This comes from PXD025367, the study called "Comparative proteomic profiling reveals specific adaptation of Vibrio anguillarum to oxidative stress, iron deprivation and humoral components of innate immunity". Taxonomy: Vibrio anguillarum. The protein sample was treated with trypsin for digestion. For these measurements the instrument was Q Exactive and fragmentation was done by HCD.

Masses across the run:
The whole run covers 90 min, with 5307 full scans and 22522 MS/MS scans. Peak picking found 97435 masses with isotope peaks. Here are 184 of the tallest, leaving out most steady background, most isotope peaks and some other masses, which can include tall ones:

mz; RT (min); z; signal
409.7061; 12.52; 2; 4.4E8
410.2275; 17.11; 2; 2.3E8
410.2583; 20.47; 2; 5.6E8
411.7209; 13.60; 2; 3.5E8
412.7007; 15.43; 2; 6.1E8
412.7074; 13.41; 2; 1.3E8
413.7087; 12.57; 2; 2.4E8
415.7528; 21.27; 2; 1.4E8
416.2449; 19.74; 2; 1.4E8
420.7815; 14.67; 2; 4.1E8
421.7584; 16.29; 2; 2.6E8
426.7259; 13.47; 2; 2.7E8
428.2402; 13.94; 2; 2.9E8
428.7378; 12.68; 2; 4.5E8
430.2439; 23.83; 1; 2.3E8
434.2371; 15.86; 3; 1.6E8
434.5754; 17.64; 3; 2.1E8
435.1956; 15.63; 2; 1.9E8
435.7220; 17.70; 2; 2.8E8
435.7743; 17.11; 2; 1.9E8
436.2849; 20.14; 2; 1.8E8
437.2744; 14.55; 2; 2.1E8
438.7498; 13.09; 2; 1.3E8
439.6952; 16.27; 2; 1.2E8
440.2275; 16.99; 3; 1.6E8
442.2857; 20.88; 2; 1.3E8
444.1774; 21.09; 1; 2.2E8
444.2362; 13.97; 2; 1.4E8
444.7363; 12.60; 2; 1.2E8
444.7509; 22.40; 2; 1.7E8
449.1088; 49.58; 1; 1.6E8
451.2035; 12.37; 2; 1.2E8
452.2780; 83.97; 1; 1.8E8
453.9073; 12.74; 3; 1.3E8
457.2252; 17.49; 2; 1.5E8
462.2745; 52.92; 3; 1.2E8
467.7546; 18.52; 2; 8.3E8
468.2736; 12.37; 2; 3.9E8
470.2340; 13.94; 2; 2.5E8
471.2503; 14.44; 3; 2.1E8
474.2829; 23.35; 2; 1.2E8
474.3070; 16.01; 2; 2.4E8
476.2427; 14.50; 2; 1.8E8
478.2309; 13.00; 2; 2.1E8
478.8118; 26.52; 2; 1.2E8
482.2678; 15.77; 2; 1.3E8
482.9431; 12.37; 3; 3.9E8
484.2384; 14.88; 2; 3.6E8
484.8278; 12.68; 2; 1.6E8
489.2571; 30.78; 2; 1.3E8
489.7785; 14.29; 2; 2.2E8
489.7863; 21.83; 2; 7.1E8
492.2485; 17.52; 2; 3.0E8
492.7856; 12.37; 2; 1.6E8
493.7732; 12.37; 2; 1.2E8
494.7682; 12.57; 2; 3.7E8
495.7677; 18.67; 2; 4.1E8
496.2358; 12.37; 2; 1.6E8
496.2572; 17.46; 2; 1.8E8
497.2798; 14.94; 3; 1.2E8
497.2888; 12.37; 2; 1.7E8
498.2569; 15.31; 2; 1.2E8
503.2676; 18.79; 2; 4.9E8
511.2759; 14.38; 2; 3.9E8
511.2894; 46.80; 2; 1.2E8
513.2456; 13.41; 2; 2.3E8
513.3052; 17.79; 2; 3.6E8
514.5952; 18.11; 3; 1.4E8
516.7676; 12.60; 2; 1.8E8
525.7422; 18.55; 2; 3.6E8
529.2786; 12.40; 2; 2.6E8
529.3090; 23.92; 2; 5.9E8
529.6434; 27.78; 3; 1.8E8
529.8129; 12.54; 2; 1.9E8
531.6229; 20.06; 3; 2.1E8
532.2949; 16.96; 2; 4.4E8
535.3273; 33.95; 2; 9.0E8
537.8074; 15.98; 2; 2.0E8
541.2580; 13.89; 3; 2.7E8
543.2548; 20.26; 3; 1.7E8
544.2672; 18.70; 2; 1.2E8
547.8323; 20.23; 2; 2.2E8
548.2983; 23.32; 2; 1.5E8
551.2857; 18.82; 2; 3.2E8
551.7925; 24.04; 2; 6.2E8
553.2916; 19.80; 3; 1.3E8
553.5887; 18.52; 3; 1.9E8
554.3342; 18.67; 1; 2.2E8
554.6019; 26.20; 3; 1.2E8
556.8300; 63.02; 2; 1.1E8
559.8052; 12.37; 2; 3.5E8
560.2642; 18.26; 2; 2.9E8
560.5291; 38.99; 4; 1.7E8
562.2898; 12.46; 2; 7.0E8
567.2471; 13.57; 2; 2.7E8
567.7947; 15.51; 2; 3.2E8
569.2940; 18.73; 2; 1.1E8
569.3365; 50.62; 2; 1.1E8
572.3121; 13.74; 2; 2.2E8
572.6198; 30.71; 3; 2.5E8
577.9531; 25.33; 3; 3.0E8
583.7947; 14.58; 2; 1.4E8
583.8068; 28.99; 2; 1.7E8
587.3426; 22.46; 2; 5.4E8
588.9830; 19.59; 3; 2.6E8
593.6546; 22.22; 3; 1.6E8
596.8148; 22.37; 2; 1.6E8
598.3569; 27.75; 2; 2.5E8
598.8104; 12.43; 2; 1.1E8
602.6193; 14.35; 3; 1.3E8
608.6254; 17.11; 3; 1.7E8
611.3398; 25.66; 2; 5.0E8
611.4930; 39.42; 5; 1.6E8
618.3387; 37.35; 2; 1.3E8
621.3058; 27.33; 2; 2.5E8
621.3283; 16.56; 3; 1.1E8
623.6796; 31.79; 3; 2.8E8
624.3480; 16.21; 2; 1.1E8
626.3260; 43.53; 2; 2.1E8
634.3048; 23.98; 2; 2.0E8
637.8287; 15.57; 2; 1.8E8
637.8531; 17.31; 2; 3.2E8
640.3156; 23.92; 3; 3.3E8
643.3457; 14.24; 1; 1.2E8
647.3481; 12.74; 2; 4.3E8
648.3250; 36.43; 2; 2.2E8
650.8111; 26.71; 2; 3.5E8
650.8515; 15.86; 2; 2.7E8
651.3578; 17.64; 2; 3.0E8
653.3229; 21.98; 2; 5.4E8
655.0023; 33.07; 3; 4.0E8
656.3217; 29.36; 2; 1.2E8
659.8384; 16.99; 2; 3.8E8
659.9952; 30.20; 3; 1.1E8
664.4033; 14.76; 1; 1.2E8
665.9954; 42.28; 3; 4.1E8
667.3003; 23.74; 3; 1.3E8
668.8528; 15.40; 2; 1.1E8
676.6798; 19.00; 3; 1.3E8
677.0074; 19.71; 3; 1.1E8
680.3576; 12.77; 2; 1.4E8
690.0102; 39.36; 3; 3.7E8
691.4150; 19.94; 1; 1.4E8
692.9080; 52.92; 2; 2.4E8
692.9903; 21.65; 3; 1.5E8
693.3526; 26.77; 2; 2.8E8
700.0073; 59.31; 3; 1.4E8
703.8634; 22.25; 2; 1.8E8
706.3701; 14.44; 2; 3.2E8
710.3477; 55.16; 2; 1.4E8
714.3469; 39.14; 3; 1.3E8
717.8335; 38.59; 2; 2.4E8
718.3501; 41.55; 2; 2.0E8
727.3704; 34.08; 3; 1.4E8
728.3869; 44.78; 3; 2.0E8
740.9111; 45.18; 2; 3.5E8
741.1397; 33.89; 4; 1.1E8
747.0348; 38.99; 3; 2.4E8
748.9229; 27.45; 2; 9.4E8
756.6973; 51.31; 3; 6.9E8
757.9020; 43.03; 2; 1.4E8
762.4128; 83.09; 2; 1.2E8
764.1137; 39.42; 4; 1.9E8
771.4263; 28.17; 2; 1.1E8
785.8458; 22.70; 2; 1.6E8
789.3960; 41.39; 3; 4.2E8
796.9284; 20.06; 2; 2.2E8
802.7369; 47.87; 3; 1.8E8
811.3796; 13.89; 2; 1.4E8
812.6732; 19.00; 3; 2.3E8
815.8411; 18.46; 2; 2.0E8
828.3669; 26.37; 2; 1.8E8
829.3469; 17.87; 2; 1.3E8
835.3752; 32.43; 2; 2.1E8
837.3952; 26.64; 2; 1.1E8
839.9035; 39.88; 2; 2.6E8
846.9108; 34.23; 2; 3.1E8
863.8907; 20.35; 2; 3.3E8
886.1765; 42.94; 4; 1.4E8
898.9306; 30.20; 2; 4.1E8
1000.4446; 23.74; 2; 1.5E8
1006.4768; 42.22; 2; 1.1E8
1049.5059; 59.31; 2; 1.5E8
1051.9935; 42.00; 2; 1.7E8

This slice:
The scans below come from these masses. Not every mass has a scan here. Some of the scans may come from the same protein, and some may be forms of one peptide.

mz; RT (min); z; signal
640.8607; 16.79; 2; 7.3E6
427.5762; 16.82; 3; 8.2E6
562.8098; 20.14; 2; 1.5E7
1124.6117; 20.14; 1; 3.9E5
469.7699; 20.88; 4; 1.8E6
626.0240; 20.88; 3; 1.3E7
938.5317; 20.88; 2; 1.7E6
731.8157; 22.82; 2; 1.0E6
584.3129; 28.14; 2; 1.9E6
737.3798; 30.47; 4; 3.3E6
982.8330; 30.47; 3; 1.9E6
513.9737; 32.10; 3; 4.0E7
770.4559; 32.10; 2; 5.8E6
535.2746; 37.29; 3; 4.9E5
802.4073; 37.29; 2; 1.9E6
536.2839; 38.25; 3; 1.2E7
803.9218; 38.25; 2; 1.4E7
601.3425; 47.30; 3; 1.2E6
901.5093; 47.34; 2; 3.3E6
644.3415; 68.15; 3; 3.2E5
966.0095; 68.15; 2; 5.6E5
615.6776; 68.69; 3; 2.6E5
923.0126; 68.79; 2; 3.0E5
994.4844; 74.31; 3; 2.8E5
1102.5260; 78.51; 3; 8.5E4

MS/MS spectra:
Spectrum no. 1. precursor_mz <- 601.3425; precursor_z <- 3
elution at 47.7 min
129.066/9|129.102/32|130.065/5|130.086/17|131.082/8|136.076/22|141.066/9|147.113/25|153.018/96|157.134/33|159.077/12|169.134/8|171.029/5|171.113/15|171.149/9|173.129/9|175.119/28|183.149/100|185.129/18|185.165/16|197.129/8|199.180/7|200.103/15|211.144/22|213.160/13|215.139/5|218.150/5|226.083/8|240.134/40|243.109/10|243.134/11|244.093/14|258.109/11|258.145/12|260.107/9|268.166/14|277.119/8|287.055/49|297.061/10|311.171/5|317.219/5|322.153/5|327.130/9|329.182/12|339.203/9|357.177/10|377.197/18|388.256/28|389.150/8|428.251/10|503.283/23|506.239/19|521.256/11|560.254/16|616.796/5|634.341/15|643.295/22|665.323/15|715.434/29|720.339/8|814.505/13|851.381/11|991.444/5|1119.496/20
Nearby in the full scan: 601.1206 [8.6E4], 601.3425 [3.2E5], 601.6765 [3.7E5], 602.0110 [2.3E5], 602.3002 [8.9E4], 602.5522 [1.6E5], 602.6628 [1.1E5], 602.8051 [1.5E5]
Interpreted peaks: 147.11 (y1), 317.22 (y3), 388.26 (y4), 503.28 (y5), 715.43 (y7), 814.51 (y8), 159.08 (b2), 258.15 (b3), 428.25 (b5), 129.10 (y1-H2O), 130.09 (y1-NH3), 141.07 (b2-H2O), 240.13 (b3-H2O), 339.20 (b4-H2O), 131.08 (a2), 244.09 (int. DAG), 357.18 (int. IEN)
First choice: GTVVAIENGFVLVDAGLK
Probability: 99%
Runners-up: none close
From: 30S ribosomal protein S1 (rpsA, A0A191W300)

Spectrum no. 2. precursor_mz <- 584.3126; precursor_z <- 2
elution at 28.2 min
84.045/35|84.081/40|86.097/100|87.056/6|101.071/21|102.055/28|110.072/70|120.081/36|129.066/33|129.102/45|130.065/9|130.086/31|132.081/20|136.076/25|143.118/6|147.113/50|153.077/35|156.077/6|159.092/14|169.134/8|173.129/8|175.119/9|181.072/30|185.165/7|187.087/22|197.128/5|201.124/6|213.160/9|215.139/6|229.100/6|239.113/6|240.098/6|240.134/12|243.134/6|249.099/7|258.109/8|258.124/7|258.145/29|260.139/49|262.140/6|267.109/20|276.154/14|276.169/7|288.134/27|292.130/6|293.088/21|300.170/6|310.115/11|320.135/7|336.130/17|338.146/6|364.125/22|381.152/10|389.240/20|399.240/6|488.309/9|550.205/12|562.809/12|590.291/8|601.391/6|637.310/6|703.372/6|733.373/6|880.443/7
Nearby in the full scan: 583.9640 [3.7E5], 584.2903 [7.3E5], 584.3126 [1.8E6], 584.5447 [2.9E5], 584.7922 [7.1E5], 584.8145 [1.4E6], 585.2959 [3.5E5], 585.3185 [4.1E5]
Interpreted peaks: 147.11 (y1), 276.15 (y2), 389.24 (y3), 488.31 (y4), 601.39 (y5), 181.07 (b1), 310.12 (b2), 381.15 (b3), 129.10 (y1-H2O), 130.09 (y1-NH3), 258.15 (y2-H2O), 153.08 (a1), 399.24 (int. WIV), 84.05 (E-H2O immonium), 84.08 (K-NH3 immonium), 86.10 (L/I immonium), 102.06 (E immonium), 110.07 (H immonium), 159.09 (W immonium)
First choice: (carb)-HEAWIVLEK
Probability: 85%
Runners-up: none close
From: 30S ribosomal protein S1 (rpsA, A0A191W300)

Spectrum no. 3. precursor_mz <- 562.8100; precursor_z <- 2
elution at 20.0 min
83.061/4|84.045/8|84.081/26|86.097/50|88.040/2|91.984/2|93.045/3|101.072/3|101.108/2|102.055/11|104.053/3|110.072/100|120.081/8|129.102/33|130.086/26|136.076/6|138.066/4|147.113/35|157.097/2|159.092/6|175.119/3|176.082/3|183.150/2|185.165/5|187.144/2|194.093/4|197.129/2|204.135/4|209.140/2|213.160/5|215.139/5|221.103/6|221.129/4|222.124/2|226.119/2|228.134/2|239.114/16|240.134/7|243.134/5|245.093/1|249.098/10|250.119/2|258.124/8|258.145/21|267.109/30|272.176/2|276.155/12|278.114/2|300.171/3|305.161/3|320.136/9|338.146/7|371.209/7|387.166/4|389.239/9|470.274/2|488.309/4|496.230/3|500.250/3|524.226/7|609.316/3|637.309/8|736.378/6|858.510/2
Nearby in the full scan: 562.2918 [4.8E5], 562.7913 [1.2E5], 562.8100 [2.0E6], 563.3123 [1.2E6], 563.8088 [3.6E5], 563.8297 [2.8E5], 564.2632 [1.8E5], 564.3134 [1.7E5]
Relative to scan 2, this peptide measures about 43.01 Da lighter. Recurring here: that scan's y1, y2, y3 and y4. Shifted by that mass: that scan's b2 to 267.11, b3 to 338.15.
Interpreted peaks: 147.11 (y1), 276.16 (y2), 389.24 (y3), 488.31 (y4), 858.51 (y7), 267.11 (b2), 338.15 (b3), 524.23 (b4), 637.31 (b5), 736.38 (b6), 129.10 (y1-H2O), 130.09 (y1-NH3), 258.15 (y2-H2O), 249.10 (b2-H2O), 320.14 (b3-H2O), 239.11 (a2), 496.23 (a4), 609.32 (a5), 185.17 (int. IV-CO), 213.16 (int. IV), 215.14 (int. LE-CO), 243.13 (int. LE), 258.12 (int. AW), 272.18 (int. WI-CO), 300.17 (int. WI), 371.21 (int. AWI), 387.17 (int. EAW), 470.27 (int. AWIV), 500.25 (int. EAWI), 84.05 (E-H2O immonium), 84.08 (K-NH3 immonium), 86.10 (L/I immonium), 101.11 (K immonium), 102.06 (E immonium), 110.07 (H immonium), 159.09 (W immonium)
First choice: HEAWIVLEK
Probability: 99%
Runners-up: none close
From: 30S ribosomal protein S1 (rpsA, A0A191W300)

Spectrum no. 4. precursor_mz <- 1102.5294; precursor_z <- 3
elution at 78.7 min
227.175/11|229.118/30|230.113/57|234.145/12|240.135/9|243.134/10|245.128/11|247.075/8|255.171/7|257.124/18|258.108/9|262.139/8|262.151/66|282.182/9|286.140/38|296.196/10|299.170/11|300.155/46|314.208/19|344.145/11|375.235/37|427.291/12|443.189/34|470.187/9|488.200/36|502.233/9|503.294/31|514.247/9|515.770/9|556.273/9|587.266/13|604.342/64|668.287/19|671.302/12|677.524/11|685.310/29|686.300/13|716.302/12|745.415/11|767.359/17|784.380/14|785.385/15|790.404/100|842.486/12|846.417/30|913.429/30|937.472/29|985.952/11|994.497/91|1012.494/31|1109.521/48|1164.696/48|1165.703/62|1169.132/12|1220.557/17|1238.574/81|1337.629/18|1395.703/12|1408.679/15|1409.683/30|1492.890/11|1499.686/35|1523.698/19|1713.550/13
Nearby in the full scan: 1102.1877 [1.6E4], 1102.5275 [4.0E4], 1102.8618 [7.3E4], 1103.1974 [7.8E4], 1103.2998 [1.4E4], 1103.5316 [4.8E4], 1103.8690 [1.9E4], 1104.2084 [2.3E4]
Interpreted peaks: 262.15 (y2), 375.24 (y3), 503.29 (y4), 604.34 (y5), 790.40 (y7), 937.47 (y8), 994.50 (y9), 1109.52 (y10), 1238.57 (y11), 1337.63 (y12), 1408.68 (y13), 1523.70 (y14), 257.12 (b3), 443.19 (b5), 556.27 (b6), 685.31 (b7), 784.38 (b8), 913.43 (b9), 1012.49 (b10), 1499.69 (b15), 245.13 (y2-NH3), 1220.56 (y11-H2O), 668.29 (b7-NH3), 767.36 (b8-NH3), 229.12 (int. EV), 230.11 (int. TQ), 243.13 (int. EL), 258.11 (int. AGE), 286.14 (int. EVG), 300.16 (int. GEL), 344.15 (int. EVD)
First choice: NAAGELEVEVGSEVDVALDAVEDGFGETQLSR
Probability: 99%
Runners-up: none close
From: 30S ribosomal protein S1 (rpsA, A0A191W300)

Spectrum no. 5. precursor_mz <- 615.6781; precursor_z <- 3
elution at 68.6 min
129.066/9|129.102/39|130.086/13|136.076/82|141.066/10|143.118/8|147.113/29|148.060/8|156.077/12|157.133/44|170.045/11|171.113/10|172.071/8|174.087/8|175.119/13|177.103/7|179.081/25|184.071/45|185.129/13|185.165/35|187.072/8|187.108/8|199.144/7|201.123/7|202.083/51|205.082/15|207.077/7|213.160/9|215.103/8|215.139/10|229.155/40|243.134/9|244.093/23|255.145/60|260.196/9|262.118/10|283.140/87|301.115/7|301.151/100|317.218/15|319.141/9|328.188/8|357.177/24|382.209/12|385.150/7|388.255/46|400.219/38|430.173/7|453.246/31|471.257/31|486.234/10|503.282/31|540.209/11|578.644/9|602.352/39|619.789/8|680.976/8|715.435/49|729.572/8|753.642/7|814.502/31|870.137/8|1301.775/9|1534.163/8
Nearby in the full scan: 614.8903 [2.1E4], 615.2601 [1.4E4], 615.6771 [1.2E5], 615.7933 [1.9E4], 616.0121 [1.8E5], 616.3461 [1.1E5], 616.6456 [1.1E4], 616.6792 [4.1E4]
Compared with scan 1, this peptide measures about 43.01 Da heavier. The peaks in common include scan 1's y1, y3, y4, y5, y7 and y8. Shifted by that mass: that scan's b2 to 202.08, b3 to 301.15, b5 to 471.26.
Interpreted peaks: 147.11 (y1), 260.20 (y2), 317.22 (y3), 388.26 (y4), 503.28 (y5), 602.35 (y6), 715.44 (y7), 814.50 (y8), 202.08 (b2), 301.15 (b3), 400.22 (b4), 471.26 (b5), 129.10 (y1-H2O), 130.09 (y1-NH3), 184.07 (b2-H2O), 283.14 (b3-H2O), 382.21 (b4-H2O), 453.25 (b5-H2O), 174.09 (a2), 129.07 (int. AG), 143.12 (int. VA-CO), 157.13 (int. AI-CO), 171.11 (int. VA), 172.07 (int. NG), 185.13 (int. AI), 185.17 (int. VL-CO), 187.07 (int. DA), 187.11 (int. VD-CO), 199.14 (int. VV), 201.12 (int. TV), 213.16 (int. VL), 215.10 (int. VD), 215.14 (int. IE-CO), 243.13 (int. IE), 244.09 (int. EN), 301.12 (int. ENG), 319.14 (int. NGF), 328.19 (int. LVD), 357.18 (int. IEN)
First choice: (carb)-GTVVAIENGFVLVDAGLK
Probability: 85%
Runners-up: none close
From: 30S ribosomal protein S1 (rpsA, A0A191W300)

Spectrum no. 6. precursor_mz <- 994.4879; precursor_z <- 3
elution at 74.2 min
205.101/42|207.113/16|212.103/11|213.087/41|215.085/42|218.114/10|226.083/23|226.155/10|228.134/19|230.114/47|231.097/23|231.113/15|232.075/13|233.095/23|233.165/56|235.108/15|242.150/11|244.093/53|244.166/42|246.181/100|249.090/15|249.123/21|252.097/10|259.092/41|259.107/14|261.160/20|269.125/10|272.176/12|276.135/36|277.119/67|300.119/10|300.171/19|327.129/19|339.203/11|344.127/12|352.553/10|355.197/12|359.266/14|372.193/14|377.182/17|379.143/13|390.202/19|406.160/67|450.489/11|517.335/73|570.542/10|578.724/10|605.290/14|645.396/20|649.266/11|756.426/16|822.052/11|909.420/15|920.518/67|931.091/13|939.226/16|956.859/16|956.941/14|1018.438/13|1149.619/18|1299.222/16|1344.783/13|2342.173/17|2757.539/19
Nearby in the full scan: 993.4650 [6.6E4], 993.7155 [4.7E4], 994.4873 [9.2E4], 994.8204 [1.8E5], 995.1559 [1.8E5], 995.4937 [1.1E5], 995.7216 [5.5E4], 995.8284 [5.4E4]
Interpreted peaks: 246.18 (y2), 359.27 (y3), 517.34 (y5), 645.40 (y6), 920.52 (y8), 1149.62 (y10), 249.09 (b2), 756.43 (y7-NH3), 372.19 (int. LFE-H2O), 377.18 (int. TQF), 390.20 (int. LFE), 406.16 (int. FEE)
First choice: M(ox)TESFAQLFEEFLNETQFQQGTIVK
Probability: 90%
Runners-up: none close
From: 30S ribosomal protein S1 (rpsA, A0A191W300)

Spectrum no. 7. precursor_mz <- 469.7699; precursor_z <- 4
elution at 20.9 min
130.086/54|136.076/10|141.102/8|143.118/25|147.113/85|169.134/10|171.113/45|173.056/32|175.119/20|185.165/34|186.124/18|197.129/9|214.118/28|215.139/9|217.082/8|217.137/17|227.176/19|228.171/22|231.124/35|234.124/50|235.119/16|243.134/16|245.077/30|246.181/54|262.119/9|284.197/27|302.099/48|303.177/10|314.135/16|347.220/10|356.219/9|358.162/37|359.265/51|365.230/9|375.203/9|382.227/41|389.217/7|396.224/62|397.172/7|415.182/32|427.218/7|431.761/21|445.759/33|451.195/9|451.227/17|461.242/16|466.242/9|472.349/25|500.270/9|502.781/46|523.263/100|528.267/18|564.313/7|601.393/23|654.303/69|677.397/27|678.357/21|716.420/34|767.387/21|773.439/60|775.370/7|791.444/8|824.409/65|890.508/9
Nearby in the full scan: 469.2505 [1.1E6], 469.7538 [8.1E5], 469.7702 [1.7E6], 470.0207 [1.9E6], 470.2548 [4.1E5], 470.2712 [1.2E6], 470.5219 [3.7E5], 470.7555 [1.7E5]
Interpreted peaks: 147.11 (y1), 246.18 (y2), 359.27 (y3), 472.35 (y4), 601.39 (y5), 716.42 (y6), 773.44 (y7), 228.17 (b2), 365.23 (b3), 678.36 (b6), 791.44 (b7), 396.22 (b7(2+)), 890.51 (b8), 445.76 (b8(2+)), 502.78 (b9(2+)), 130.09 (y1-NH3), 347.22 (b3-H2O), 302.10 (int. GDE), 314.14 (int. PSE), 356.22 (int. EIL), 358.16 (int. DEI), 415.18 (int. GDEI), 427.22 (int. PSEI), 451.20 (int. HPSE)
First choice: VKHPSEIVNVGDEILVK
Probability: 99%
Runners-up: none close
From: 30S ribosomal protein S1 (rpsA, A0A191W300)

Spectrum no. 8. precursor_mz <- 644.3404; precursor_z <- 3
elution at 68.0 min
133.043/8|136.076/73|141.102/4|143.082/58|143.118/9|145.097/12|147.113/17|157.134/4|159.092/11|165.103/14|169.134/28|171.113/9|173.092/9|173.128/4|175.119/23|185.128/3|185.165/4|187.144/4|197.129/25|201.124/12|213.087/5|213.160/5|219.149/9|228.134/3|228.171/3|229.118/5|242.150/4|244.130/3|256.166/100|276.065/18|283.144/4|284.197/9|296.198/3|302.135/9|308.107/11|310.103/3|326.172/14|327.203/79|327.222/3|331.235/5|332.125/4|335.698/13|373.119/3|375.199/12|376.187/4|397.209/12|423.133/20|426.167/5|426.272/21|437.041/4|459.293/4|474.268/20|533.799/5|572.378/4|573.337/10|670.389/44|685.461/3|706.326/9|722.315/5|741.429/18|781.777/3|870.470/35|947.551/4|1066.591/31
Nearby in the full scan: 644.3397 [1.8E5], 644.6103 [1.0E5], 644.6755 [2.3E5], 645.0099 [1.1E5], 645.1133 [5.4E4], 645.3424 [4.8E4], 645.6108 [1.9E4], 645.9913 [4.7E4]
Interpreted peaks: 147.11 (y1), 331.24 (y3), 459.29 (y4), 572.38 (y5), 685.46 (y6), 947.55 (y8), 173.09 (b2), 302.14 (b3), 722.32 (b6), 145.10 (a2), 136.08 (Y immonium), 159.09 (W immonium)
First choice: TAEYWAVYFDLLQAIK
Probability: 99%
Runners-up: none close
From: Small-conductance mechanosensitive channel (mscS, A0ABR9Z4Q1)

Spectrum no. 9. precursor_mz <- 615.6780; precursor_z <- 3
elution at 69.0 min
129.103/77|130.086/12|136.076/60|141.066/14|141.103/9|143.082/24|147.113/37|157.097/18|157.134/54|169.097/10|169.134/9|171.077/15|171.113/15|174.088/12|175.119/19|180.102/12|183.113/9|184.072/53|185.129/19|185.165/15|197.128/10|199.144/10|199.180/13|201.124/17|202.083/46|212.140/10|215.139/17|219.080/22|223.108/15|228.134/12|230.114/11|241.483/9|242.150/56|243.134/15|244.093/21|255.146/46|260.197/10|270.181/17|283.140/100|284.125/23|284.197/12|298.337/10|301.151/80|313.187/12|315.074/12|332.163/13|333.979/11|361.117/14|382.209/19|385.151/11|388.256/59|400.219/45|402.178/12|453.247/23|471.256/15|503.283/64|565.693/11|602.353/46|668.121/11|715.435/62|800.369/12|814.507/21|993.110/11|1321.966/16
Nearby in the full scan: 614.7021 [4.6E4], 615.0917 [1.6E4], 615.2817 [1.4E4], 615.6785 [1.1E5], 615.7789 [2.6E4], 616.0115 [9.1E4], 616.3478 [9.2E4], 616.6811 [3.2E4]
Same precursor as scan 5 and at about the same time. Recurring here: scan 5's b5, y1, y2, y4, y5, y6, y7 and y8.
Interpreted peaks: 147.11 (y1), 260.20 (y2), 388.26 (y4), 503.28 (y5), 602.35 (y6), 715.44 (y7), 814.51 (y8), 202.08 (b2), 301.15 (b3), 400.22 (b4), 471.26 (b5), 129.10 (y1-H2O), 130.09 (y1-NH3), 184.07 (b2-H2O), 283.14 (b3-H2O), 382.21 (b4-H2O), 453.25 (b5-H2O), 174.09 (a2), 157.13 (int. AI-CO), 171.11 (int. VA), 183.11 (int. TV-H2O), 185.13 (int. AI), 199.14 (int. VV), 201.12 (int. TV), 215.14 (int. IE-CO), 242.15 (int. AGL), 243.13 (int. IE), 244.09 (int. EN), 270.18 (int. VVA), 284.20 (int. VAI)
First choice: (carb)-GTVVAIENGFVLVDAGLK
Probability: 85%
Runners-up: none close
From: 30S ribosomal protein S1 (rpsA, A0A191W300)

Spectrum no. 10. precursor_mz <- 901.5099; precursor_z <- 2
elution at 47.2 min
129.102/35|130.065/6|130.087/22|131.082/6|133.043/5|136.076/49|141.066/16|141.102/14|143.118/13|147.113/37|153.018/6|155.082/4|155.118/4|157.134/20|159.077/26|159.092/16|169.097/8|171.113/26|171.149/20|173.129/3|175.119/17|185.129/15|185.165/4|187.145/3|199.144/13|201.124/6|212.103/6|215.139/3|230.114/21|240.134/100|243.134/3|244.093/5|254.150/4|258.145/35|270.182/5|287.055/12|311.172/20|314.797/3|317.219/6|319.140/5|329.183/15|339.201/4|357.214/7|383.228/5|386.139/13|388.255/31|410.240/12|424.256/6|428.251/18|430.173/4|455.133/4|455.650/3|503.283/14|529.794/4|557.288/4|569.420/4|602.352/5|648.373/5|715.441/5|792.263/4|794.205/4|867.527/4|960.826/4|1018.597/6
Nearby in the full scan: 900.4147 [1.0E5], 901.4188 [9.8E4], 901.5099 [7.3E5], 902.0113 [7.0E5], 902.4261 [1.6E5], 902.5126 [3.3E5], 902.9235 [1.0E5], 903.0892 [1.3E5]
The same neutral mass as scan 1, in a different charge state. Recurring here: scan 1's b2, b3, b5, y1, y3, y4, y5 and y7.
Interpreted peaks: 147.11 (y1), 317.22 (y3), 388.26 (y4), 503.28 (y5), 602.35 (y6), 715.44 (y7), 1018.60 (y10), 159.08 (b2), 258.15 (b3), 357.21 (b4), 428.25 (b5), 129.10 (y1-H2O), 130.09 (y1-NH3), 141.07 (b2-H2O), 240.13 (b3-H2O), 339.20 (b4-H2O), 410.24 (b5-H2O), 131.08 (a2), 143.12 (int. VA-CO), 157.13 (int. AI-CO), 171.11 (int. VA), 171.15 (int. VV-CO), 173.13 (int. TV-CO), 185.13 (int. AI), 199.14 (int. VV), 201.12 (int. TV), 215.14 (int. IE-CO), 243.13 (int. IE), 244.09 (int. EN), 270.18 (int. VVA), 319.14 (int. NGF)
First choice: GTVVAIENGFVLVDAGLK
Probability: 99%
Runners-up: none close
From: 30S ribosomal protein S1 (rpsA, A0A191W300)

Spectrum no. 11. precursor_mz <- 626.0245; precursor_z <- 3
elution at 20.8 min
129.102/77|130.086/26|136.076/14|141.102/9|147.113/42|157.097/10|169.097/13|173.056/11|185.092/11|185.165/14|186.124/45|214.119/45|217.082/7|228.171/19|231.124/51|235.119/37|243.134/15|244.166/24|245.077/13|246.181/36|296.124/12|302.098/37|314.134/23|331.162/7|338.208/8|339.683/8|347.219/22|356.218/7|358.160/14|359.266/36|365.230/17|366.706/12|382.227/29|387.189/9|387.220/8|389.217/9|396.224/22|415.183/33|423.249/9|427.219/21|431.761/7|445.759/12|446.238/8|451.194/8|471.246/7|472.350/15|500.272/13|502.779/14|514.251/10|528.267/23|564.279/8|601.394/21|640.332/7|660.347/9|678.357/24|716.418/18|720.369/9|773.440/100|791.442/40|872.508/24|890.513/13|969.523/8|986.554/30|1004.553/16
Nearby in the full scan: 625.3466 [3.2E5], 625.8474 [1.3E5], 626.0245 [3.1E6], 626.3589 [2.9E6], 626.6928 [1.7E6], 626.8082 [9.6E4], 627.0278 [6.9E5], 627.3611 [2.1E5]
The same neutral mass as scan 7, at another charge and at about the same time. The peaks in common include scan 7's b9(2+), y1, y2, y3, y4, y5, y6 and y7.
Interpreted peaks: 147.11 (y1), 246.18 (y2), 359.27 (y3), 472.35 (y4), 601.39 (y5), 716.42 (y6), 773.44 (y7), 387.22 (y7(2+)), 872.51 (y8), 986.55 (y9), 228.17 (b2), 365.23 (b3), 678.36 (b6), 339.68 (b6(2+)), 791.44 (b7), 396.22 (b7(2+)), 890.51 (b8), 445.76 (b8(2+)), 1004.55 (b9), 502.78 (b9(2+)), 129.10 (y1-H2O), 130.09 (y1-NH3), 969.52 (y9-NH3), 347.22 (b3-H2O), 660.35 (b6-H2O), 157.10 (int. VG), 173.06 (int. GD), 185.09 (int. PS), 186.12 (int. VN-CO), 214.12 (int. VN), 217.08 (int. SE), 235.12 (int. HP), 243.13 (int. EI), 245.08 (int. DE), 296.12 (int. PSE-H2O), 302.10 (int. GDE), 314.13 (int. PSE), 338.21 (int. EIL-H2O), 356.22 (int. EIL), 358.16 (int. DEI), 415.18 (int. GDEI), 427.22 (int. PSEI), 451.19 (int. HPSE), 471.25 (int. DEIL), 640.33 (int. PSEIVN)
First choice: VKHPSEIVNVGDEILVK
Probability: 99%
Runners-up: none close
From: 30S ribosomal protein S1 (rpsA, A0A191W300)

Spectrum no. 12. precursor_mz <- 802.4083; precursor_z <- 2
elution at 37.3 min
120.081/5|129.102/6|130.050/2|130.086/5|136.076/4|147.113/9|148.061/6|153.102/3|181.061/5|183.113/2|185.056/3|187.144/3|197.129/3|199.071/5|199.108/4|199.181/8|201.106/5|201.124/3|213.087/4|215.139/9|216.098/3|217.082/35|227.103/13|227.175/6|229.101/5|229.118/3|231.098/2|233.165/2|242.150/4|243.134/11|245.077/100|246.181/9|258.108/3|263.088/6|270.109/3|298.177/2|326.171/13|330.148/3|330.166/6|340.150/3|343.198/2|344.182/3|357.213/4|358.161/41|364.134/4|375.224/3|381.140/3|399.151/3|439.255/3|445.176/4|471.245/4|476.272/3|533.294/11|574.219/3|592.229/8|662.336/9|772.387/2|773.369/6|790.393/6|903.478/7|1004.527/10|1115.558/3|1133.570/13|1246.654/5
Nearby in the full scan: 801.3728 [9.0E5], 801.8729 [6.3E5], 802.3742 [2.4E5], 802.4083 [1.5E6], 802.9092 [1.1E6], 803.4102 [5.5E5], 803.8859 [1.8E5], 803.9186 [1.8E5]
Interpreted peaks: 147.11 (y1), 246.18 (y2), 375.22 (y3), 476.27 (y4), 533.29 (y5), 662.34 (y6), 790.39 (y7), 903.48 (y8), 1004.53 (y9), 1133.57 (y10), 1246.65 (y11), 245.08 (b2), 358.16 (b3), 471.25 (b4), 129.10 (y1-H2O), 130.09 (y1-NH3), 357.21 (y3-H2O), 772.39 (y7-H2O), 773.37 (y7-NH3), 1115.56 (y10-H2O), 340.15 (b3-H2O), 217.08 (a2), 330.17 (a3), 187.14 (int. TL-CO), 197.13 (int. TL-H2O), 199.18 (int. LL-CO), 201.12 (int. EV-CO), 213.09 (int. ET-H2O), 215.14 (int. TL), 227.18 (int. LL), 229.12 (int. EV), 231.10 (int. ET), 242.15 (int. LQ), 243.13 (int. EL), 258.11 (int. QE), 326.17 (int. LET-H2O), 343.20 (int. TLQ), 344.18 (int. LET)
First choice: DELLETLQEGTEVK
Probability: 99%
Runners-up: none close
From: 30S ribosomal protein S1 (rpsA, A0A191W300)

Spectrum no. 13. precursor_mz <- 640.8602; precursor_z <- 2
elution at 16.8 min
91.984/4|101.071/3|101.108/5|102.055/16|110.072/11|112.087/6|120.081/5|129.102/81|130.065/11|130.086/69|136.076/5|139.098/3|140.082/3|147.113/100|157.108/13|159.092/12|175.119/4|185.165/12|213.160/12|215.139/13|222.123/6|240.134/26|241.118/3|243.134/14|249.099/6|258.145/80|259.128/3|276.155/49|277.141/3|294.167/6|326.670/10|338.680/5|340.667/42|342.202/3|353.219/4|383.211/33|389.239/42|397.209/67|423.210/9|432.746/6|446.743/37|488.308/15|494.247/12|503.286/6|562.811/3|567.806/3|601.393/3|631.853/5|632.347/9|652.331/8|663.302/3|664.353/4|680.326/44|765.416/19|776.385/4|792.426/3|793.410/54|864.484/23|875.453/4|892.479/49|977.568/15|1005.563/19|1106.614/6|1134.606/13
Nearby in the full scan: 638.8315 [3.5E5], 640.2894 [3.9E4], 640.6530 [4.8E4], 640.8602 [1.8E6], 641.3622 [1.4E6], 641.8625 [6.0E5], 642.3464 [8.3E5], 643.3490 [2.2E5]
Against scan 3, the neutral mass is about 156.10 Da heavier. Shared peaks include scan 3's y1, y2, y3 and y4. Moved by the same mass: scan 3's b2 to 423.21 (b3 here), b3 to 494.25 (b4 here), b4 to 680.33 (b5 here), b5 to 793.41 (b6 here), b6 to 892.48 (b7 here).
Interpreted peaks: 147.11 (y1), 276.16 (y2), 389.24 (y3), 488.31 (y4), 601.39 (y5), 562.81 (y9(2+)), 294.17 (b2), 423.21 (b3), 494.25 (b4), 680.33 (b5), 340.67 (b5(2+)), 793.41 (b6), 397.21 (b6(2+)), 892.48 (b7), 446.74 (b7(2+)), 1005.56 (b8), 503.29 (b8(2+)), 1134.61 (b9), 567.81 (b9(2+)), 129.10 (y1-H2O), 130.09 (y1-NH3), 258.15 (y2-H2O), 259.13 (y2-NH3), 277.14 (b2-NH3), 663.30 (b5-NH3), 776.39 (b6-NH3), 875.45 (b7-NH3), 652.33 (a5), 765.42 (a6), 864.48 (a7), 977.57 (a8), 1106.61 (a9), 631.85 (prec-H2O(2+)), 632.35 (prec-NH3(2+)), 185.17 (int. IV-CO), 213.16 (int. IV), 215.14 (int. LE-CO), 243.13 (int. LE), 342.20 (int. VLE), 101.11 (K immonium), 102.06 (E immonium), 110.07 (H immonium), 112.09 (R-NH3 immonium), 159.09 (W immonium)
First choice: RHEAWIVLEK
Probability: 99%
Runners-up: none close
From: 30S ribosomal protein S1 (rpsA, A0A191W300)

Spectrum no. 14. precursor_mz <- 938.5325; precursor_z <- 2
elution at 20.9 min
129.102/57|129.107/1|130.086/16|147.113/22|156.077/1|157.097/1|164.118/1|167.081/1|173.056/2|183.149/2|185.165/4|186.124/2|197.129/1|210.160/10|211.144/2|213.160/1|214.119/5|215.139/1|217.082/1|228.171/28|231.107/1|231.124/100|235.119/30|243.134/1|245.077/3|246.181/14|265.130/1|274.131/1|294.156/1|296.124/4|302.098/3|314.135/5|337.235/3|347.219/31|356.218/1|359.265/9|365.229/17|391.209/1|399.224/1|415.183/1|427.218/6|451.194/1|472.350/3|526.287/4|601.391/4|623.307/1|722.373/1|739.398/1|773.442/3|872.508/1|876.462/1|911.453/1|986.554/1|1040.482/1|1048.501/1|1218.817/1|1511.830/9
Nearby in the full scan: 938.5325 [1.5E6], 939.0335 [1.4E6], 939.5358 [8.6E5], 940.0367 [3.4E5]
The same neutral mass as scan 7, at another charge and at about the same time. Recurring here: scan 7's b2, b3, y1, y2, y3, y4, y5 and y7.
Interpreted peaks: 147.11 (y1), 246.18 (y2), 359.27 (y3), 472.35 (y4), 601.39 (y5), 773.44 (y7), 872.51 (y8), 986.55 (y9), 1511.83 (y14), 228.17 (b2), 365.23 (b3), 129.10 (y1-H2O), 130.09 (y1-NH3), 210.16 (b2-H2O), 211.14 (b2-NH3), 347.22 (b3-H2O), 337.24 (a3), 157.10 (int. VG), 173.06 (int. GD), 185.17 (int. IV-CO), 186.12 (int. VN-CO), 213.16 (int. IV), 214.12 (int. VN), 215.14 (int. EI-CO), 217.08 (int. SE), 235.12 (int. HP), 243.13 (int. EI), 245.08 (int. DE), 296.12 (int. PSE-H2O), 302.10 (int. GDE), 314.14 (int. PSE), 356.22 (int. EIL), 415.18 (int. GDEI), 427.22 (int. PSEI), 451.19 (int. HPSE), 526.29 (int. PSEIV)
First choice: VKHPSEIVNVGDEILVK
Probability: 99%
Runners-up: none close
From: 30S ribosomal protein S1 (rpsA, A0A191W300)

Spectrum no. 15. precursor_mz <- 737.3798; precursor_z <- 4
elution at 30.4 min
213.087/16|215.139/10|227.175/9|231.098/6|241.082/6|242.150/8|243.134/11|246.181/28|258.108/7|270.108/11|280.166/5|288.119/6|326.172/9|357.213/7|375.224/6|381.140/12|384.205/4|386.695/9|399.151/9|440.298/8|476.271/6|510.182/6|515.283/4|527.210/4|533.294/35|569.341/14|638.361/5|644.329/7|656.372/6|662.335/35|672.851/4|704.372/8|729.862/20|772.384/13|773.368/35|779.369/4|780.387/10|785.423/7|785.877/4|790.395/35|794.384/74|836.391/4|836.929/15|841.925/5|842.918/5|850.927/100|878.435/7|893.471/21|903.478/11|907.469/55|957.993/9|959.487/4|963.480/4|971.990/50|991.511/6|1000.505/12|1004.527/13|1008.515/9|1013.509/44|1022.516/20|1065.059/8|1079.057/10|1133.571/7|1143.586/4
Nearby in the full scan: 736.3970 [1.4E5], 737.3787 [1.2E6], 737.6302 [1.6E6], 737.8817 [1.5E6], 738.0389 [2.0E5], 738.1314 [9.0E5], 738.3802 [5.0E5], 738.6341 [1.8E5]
Relative to scan 12, the neutral mass is about 1342.69 Da heavier. The peaks in common include that scan's y3, y4, y5, y6, y7, y8, y9 and y10.
Interpreted peaks: 246.18 (y2), 375.22 (y3), 476.27 (y4), 533.29 (y5), 662.34 (y6), 790.40 (y7), 903.48 (y8), 1004.53 (y9), 1133.57 (y10), 440.30 (b4), 569.34 (b5), 656.37 (b6), 785.42 (b7), 959.49 (b9), 729.86 (b13(2+)), 794.38 (b14(2+)), 850.93 (b15(2+)), 907.47 (b16(2+)), 971.99 (b17(2+)), 1022.52 (b18(2+)), 1079.06 (b19(2+)), 357.21 (y3-H2O), 515.28 (y5-H2O), 644.33 (y6-H2O), 772.38 (y7-H2O), 773.37 (y7-NH3), 386.70 (y7-H2O(2+)), 638.36 (b6-H2O), 384.21 (b7-H2O(2+)), 785.88 (b14-NH3(2+)), 841.93 (b15-H2O(2+)), 963.48 (b17-NH3(2+)), 1013.51 (b18-H2O(2+)), 213.09 (int. ET-H2O), 215.14 (int. TL), 227.18 (int. LL), 231.10 (int. ET), 242.15 (int. LQ), 243.13 (int. IE), 258.11 (int. QE), 270.11 (int. EGT-H2O), 288.12 (int. EGT)
First choice: RAVIESESSVERDELLETLQEGTEVK
Probability: 99%
Runners-up: none close
From: 30S ribosomal protein S1 (rpsA, A0A191W300)

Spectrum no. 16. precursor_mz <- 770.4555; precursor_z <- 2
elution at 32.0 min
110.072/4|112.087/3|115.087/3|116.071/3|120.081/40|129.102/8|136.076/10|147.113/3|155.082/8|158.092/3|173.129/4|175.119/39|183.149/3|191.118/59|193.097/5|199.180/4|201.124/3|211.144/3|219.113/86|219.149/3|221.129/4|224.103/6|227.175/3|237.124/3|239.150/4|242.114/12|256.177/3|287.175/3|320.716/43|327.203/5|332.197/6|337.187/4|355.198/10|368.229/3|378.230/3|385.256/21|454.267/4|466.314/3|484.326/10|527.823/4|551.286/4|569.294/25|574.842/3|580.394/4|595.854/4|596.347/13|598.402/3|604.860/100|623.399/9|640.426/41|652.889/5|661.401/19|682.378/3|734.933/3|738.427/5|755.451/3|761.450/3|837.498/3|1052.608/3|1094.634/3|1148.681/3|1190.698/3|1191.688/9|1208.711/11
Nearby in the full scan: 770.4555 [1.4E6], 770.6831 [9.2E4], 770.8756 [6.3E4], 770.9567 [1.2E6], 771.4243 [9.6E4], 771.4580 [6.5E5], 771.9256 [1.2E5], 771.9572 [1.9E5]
Interpreted peaks: 175.12 (y1), 385.26 (y3), 640.43 (y5), 755.45 (y6), 527.82 (y9(2+)), 1208.71 (y11), 604.86 (y11(2+)), 661.40 (y12(2+)), 734.93 (y13(2+)), 219.11 (b2), 332.20 (b3), 158.09 (y1-NH3), 368.23 (y3-NH3), 623.40 (y5-NH3), 738.43 (y6-NH3), 837.50 (y7-NH3), 1094.63 (y10-NH3), 1190.70 (y11-H2O), 1191.69 (y11-NH3), 595.85 (y11-H2O(2+)), 596.35 (y11-NH3(2+)), 652.89 (y12-NH3(2+)), 191.12 (a2), 761.45 (prec-H2O(2+)), 155.08 (int. PG), 173.13 (int. SL-CO), 183.15 (int. LP-CO), 201.12 (int. SL), 211.14 (int. LP), 224.10 (int. PGS-H2O), 242.11 (int. PGS), 256.18 (int. VR), 355.20 (int. LPGS), 454.27 (int. PGSLV), 466.31 (int. VRPI), 569.29 (int. PGSLVD), 112.09 (R-NH3 immonium), 120.08 (F immonium)
First choice: AFLPGSLVDVRPIR
Probability: 99%
Runners-up: none close
From: 30S ribosomal protein S1 (rpsA, A0A191W300)

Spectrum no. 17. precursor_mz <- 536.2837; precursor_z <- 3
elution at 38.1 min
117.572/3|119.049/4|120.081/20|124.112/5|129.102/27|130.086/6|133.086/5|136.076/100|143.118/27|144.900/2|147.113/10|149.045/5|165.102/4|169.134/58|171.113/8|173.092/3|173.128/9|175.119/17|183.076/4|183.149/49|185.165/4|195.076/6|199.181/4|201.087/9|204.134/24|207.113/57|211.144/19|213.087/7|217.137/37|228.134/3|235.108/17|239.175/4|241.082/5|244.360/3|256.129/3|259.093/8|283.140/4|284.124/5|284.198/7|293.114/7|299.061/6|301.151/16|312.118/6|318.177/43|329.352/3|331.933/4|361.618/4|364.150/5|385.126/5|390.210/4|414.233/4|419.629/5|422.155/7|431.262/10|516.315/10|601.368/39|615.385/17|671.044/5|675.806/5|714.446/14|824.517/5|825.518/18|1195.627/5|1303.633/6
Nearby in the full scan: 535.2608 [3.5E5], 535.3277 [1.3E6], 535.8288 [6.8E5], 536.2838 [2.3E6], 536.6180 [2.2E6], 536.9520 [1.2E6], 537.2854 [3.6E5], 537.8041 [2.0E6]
Interpreted peaks: 147.11 (y1), 204.13 (y2), 318.18 (y3), 431.26 (y4), 601.37 (y6), 714.45 (y7), 235.11 (b2), 364.15 (b3), 129.10 (y1-H2O), 130.09 (y1-NH3), 301.15 (y3-NH3), 414.23 (y4-NH3), 207.11 (a2), 143.12 (int. IG-CO), 171.11 (int. IG), 173.09 (int. EA-CO), 183.08 (int. EA-H2O), 201.09 (int. EA), 228.13 (int. IN), 241.08 (int. EE-H2O), 259.09 (int. EE), 284.20 (int. IGI), 293.11 (int. YE), 422.16 (int. YEE), 136.08 (Y immonium)
First choice: AYEEAETVIGIINGK
Probability: 99%
Runners-up: none close
From: 30S ribosomal protein S1 (rpsA, A0A191W300)

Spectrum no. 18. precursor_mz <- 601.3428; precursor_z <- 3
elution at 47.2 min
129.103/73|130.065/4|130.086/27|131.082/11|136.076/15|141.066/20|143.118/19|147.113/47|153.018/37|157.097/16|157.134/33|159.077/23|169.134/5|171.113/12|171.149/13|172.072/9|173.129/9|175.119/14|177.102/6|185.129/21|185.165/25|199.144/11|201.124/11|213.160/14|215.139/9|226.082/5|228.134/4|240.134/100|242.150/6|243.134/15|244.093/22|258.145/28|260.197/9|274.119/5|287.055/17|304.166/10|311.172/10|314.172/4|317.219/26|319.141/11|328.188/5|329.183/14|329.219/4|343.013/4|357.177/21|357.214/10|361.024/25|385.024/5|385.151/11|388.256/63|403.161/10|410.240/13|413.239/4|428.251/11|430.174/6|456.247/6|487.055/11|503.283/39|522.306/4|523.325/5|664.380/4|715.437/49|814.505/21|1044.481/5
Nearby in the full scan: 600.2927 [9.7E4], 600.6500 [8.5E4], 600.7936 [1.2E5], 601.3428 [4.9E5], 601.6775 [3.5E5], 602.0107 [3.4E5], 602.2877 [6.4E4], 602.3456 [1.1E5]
The same precursor as scan 1. Shared peaks include scan 1's b3, b5, y1, y3, y4, y5, y7 and y8.
Interpreted peaks: 147.11 (y1), 260.20 (y2), 317.22 (y3), 388.26 (y4), 503.28 (y5), 715.44 (y7), 814.51 (y8), 159.08 (b2), 258.15 (b3), 357.21 (b4), 428.25 (b5), 129.10 (y1-H2O), 130.09 (y1-NH3), 141.07 (b2-H2O), 240.13 (b3-H2O), 410.24 (b5-H2O), 523.33 (b6-H2O), 131.08 (a2), 329.22 (a4), 143.12 (int. VA-CO), 157.13 (int. AI-CO), 171.11 (int. VA), 171.15 (int. VV-CO), 172.07 (int. NG), 173.13 (int. TV-CO), 185.13 (int. AI), 185.17 (int. VL-CO), 199.14 (int. VV), 201.12 (int. TV), 213.16 (int. VL), 215.14 (int. IE-CO), 226.08 (int. EN-H2O), 242.15 (int. AGL), 243.13 (int. IE), 244.09 (int. EN), 304.17 (int. GFV), 314.17 (int. AIE), 319.14 (int. NGF), 328.19 (int. LVD), 357.18 (int. IEN), 413.24 (int. VAIE)
First choice: GTVVAIENGFVLVDAGLK
Probability: 99%
Runners-up: none close
From: 30S ribosomal protein S1 (rpsA, A0A191W300)

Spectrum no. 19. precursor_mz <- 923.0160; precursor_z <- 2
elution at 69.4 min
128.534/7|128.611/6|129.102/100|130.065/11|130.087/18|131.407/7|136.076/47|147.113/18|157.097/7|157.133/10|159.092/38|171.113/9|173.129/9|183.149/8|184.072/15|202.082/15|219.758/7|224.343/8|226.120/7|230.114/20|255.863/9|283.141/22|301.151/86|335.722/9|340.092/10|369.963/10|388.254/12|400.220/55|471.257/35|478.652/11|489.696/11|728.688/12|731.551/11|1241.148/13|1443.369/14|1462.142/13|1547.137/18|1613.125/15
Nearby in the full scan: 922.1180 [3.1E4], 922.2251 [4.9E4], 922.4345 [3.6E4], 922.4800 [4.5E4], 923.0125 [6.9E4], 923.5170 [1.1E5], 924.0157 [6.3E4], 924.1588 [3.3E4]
Interpreted peaks: 147.11 (y1), 388.25 (y4), 202.08 (b2), 301.15 (b3), 400.22 (b4), 471.26 (b5), 129.10 (y1-H2O), 130.09 (y1-NH3), 184.07 (b2-H2O), 283.14 (b3-H2O)
First choice: (carb)-GTVVAIENGFVLVDAGLK
Probability: 40%
Runners-up: none close
From: 30S ribosomal protein S1 (rpsA, A0A191W300), if the peptide is right

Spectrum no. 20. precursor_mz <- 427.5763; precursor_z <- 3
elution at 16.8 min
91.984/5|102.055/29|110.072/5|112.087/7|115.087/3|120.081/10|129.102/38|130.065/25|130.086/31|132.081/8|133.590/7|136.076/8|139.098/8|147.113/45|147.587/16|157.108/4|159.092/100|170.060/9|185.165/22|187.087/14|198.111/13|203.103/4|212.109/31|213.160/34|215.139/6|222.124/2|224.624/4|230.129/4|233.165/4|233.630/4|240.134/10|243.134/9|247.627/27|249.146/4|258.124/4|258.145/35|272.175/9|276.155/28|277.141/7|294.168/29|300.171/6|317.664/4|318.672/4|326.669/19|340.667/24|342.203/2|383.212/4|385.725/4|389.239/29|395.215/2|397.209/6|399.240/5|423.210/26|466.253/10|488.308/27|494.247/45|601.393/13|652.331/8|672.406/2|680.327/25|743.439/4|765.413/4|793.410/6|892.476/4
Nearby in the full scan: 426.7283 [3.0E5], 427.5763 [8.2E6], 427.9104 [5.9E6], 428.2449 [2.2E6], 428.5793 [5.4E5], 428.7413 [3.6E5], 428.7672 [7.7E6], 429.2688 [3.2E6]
Same neutral mass as scan 13, at another charge and at about the same time. Shared peaks include that scan's b6, b6(2+), b7, y1, y2, y3, y4 and y5.
Interpreted peaks: 147.11 (y1), 276.16 (y2), 389.24 (y3), 488.31 (y4), 601.39 (y5), 294.17 (b2), 147.59 (b2(2+)), 423.21 (b3), 212.11 (b3(2+)), 494.25 (b4), 247.63 (b4(2+)), 680.33 (b5), 340.67 (b5(2+)), 793.41 (b6), 397.21 (b6(2+)), 892.48 (b7), 129.10 (y1-H2O), 130.09 (y1-NH3), 258.15 (y2-H2O), 385.73 (y6-NH3(2+)), 277.14 (b2-NH3), 203.10 (b3-H2O(2+)), 395.22 (a3), 466.25 (a4), 652.33 (a5), 765.41 (a6), 185.17 (int. IV-CO), 213.16 (int. IV), 215.14 (int. LE-CO), 230.13 (int. AW-CO), 243.13 (int. LE), 258.12 (int. AW), 272.18 (int. WI-CO), 300.17 (int. WI), 342.20 (int. VLE), 399.24 (int. WIV), 102.06 (E immonium), 110.07 (H immonium), 112.09 (R-NH3 immonium), 159.09 (W immonium)
First choice: RHEAWIVLEK
Probability: 99%
Runners-up: none close
From: 30S ribosomal protein S1 (rpsA, A0A191W300)

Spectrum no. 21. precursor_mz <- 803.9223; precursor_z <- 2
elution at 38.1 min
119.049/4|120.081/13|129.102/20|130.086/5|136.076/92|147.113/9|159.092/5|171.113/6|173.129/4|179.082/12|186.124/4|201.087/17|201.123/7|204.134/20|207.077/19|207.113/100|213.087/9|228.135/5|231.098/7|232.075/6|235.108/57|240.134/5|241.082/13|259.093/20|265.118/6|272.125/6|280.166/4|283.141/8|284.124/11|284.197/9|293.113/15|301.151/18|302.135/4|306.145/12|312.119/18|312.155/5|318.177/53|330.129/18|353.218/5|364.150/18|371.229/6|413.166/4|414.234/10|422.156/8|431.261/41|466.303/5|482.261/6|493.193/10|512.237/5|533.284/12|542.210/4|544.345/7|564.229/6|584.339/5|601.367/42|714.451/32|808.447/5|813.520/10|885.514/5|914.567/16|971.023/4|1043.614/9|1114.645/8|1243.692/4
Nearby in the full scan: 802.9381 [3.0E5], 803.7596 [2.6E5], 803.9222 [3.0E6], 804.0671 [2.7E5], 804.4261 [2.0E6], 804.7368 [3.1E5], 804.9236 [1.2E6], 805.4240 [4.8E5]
The same neutral mass as scan 17, in a different charge state and at about the same time. Shared peaks include scan 17's b2, b3, y1, y2, y3, y4, y6 and y7.
Interpreted peaks: 147.11 (y1), 204.13 (y2), 318.18 (y3), 431.26 (y4), 544.35 (y5), 601.37 (y6), 714.45 (y7), 813.52 (y8), 914.57 (y9), 1043.61 (y10), 1114.65 (y11), 1243.69 (y12), 235.11 (b2), 364.15 (b3), 493.19 (b4), 564.23 (b5), 129.10 (y1-H2O), 130.09 (y1-NH3), 186.12 (y2-H2O), 301.15 (y3-NH3), 414.23 (y4-NH3), 584.34 (y6-NH3), 207.11 (a2), 171.11 (int. IG), 173.13 (int. TV-CO), 201.09 (int. EA), 201.12 (int. TV), 213.09 (int. ET-H2O), 228.14 (int. IN), 231.10 (int. ET), 241.08 (int. EE-H2O), 259.09 (int. EE), 265.12 (int. YE-CO), 284.12 (int. AET-H2O), 284.20 (int. IGI), 293.11 (int. YE), 302.14 (int. AET), 312.12 (int. EEA-H2O), 330.13 (int. EEA), 371.23 (int. TVIG), 422.16 (int. YEE), 136.08 (Y immonium)
First choice: AYEEAETVIGIINGK
Probability: 99%
Runners-up: none close
From: 30S ribosomal protein S1 (rpsA, A0A191W300)

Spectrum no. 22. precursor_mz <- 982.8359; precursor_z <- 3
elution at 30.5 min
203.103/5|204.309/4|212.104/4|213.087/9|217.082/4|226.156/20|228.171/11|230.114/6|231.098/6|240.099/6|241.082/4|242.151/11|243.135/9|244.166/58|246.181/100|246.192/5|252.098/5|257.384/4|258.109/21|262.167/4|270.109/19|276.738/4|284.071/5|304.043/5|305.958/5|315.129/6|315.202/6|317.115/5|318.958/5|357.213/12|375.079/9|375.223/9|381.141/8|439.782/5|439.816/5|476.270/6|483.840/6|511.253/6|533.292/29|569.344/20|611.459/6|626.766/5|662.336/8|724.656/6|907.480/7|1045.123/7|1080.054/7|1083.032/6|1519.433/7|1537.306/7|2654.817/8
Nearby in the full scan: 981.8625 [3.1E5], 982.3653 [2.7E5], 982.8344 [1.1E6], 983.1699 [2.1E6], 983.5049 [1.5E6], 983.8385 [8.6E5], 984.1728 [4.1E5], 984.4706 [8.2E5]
The same neutral mass as scan 15, at another charge and at about the same time. Shared peaks include scan 15's b5, b16(2+), y2, y3, y4, y5 and y6.
Interpreted peaks: 246.18 (y2), 375.22 (y3), 476.27 (y4), 533.29 (y5), 662.34 (y6), 569.34 (b5), 907.48 (b16(2+)), 228.17 (y2-H2O), 357.21 (y3-H2O), 315.13 (int. QEG)
First choice: RAVIESESSVERDELLETLQEGTEVK
Probability: 90%
Runners-up: none close
From: 30S ribosomal protein S1 (rpsA, A0A191W300)

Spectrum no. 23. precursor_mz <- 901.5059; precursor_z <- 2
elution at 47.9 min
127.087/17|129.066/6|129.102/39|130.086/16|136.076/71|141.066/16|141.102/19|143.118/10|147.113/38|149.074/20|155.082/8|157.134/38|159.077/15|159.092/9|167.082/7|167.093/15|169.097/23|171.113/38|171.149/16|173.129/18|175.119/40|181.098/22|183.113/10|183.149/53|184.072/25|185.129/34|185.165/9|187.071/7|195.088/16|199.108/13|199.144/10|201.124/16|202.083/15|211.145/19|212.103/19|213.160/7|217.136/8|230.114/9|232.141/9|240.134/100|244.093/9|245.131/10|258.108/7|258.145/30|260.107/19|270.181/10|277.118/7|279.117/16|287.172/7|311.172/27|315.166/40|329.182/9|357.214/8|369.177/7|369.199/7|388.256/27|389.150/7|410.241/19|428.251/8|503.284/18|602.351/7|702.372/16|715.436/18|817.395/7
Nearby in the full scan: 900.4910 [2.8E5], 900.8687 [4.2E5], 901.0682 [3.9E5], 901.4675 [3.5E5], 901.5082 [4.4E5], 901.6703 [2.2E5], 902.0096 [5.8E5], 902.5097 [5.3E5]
The same precursor as scan 10. The peaks in common include scan 10's b3, b4, b5, y1, y4, y5, y6 and y7.
Interpreted peaks: 147.11 (y1), 388.26 (y4), 503.28 (y5), 602.35 (y6), 715.44 (y7), 159.08 (b2), 258.15 (b3), 357.21 (b4), 428.25 (b5), 129.10 (y1-H2O), 130.09 (y1-NH3), 141.07 (b2-H2O), 240.13 (b3-H2O), 410.24 (b5-H2O), 244.09 (int. DAG), 270.18 (int. VVA)
First choice: GTVVAIENGFVLVDAGLK
Probability: 99%
Runners-up: none close
From: 30S ribosomal protein S1 (rpsA, A0A191W300)

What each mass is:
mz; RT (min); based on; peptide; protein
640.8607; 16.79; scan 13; RHEAWIVLEK; rpsA
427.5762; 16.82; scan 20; RHEAWIVLEK; rpsA
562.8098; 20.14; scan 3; HEAWIVLEK; rpsA
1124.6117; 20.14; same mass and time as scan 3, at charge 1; HEAWIVLEK; rpsA
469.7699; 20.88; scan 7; VKHPSEIVNVGDEILVK; rpsA
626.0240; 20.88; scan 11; VKHPSEIVNVGDEILVK; rpsA
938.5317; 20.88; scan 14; VKHPSEIVNVGDEILVK; rpsA
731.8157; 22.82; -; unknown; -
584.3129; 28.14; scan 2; (carb)-HEAWIVLEK; rpsA
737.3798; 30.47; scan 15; RAVIESESSVERDELLETLQEGTEVK; rpsA
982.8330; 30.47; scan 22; RAVIESESSVERDELLETLQEGTEVK; rpsA
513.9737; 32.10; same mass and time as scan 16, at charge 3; AFLPGSLVDVRPIR; rpsA
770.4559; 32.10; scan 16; AFLPGSLVDVRPIR; rpsA
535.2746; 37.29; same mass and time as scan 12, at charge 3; DELLETLQEGTEVK; rpsA
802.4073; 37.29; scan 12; DELLETLQEGTEVK; rpsA
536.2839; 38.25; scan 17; AYEEAETVIGIINGK; rpsA
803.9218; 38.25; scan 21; AYEEAETVIGIINGK; rpsA
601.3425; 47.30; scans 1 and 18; GTVVAIENGFVLVDAGLK; rpsA
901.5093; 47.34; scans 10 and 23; GTVVAIENGFVLVDAGLK; rpsA
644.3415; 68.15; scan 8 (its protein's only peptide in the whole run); TAEYWAVYFDLLQAIK; mscS (rests on one peptide)
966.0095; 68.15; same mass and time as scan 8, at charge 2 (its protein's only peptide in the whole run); TAEYWAVYFDLLQAIK; mscS (rests on one peptide)
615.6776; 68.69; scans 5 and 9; (carb)-GTVVAIENGFVLVDAGLK; rpsA
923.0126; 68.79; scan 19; (carb)-GTVVAIENGFVLVDAGLK (only a guess); rpsA, if the peptide is right
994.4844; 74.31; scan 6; M(ox)TESFAQLFEEFLNETQFQQGTIVK; rpsA
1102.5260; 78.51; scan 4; NAAGELEVEVGSEVDVALDAVEDGFGETQLSR; rpsA

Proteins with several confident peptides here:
- Scans 1, 2, 3, 4, 5, 6, 7, 9, 10, 11, 12, 13, 14, 15, 16, 17, 18, 20, 21, 22 and 23: 10 peptides of 30S ribosomal protein S1 (rpsA, A0A191W300). These scans cover residues 1-43, 55-86, 91-115, 129-142, 171-196 and 228-244 of its 556 residues. Scan 19 may belong here too.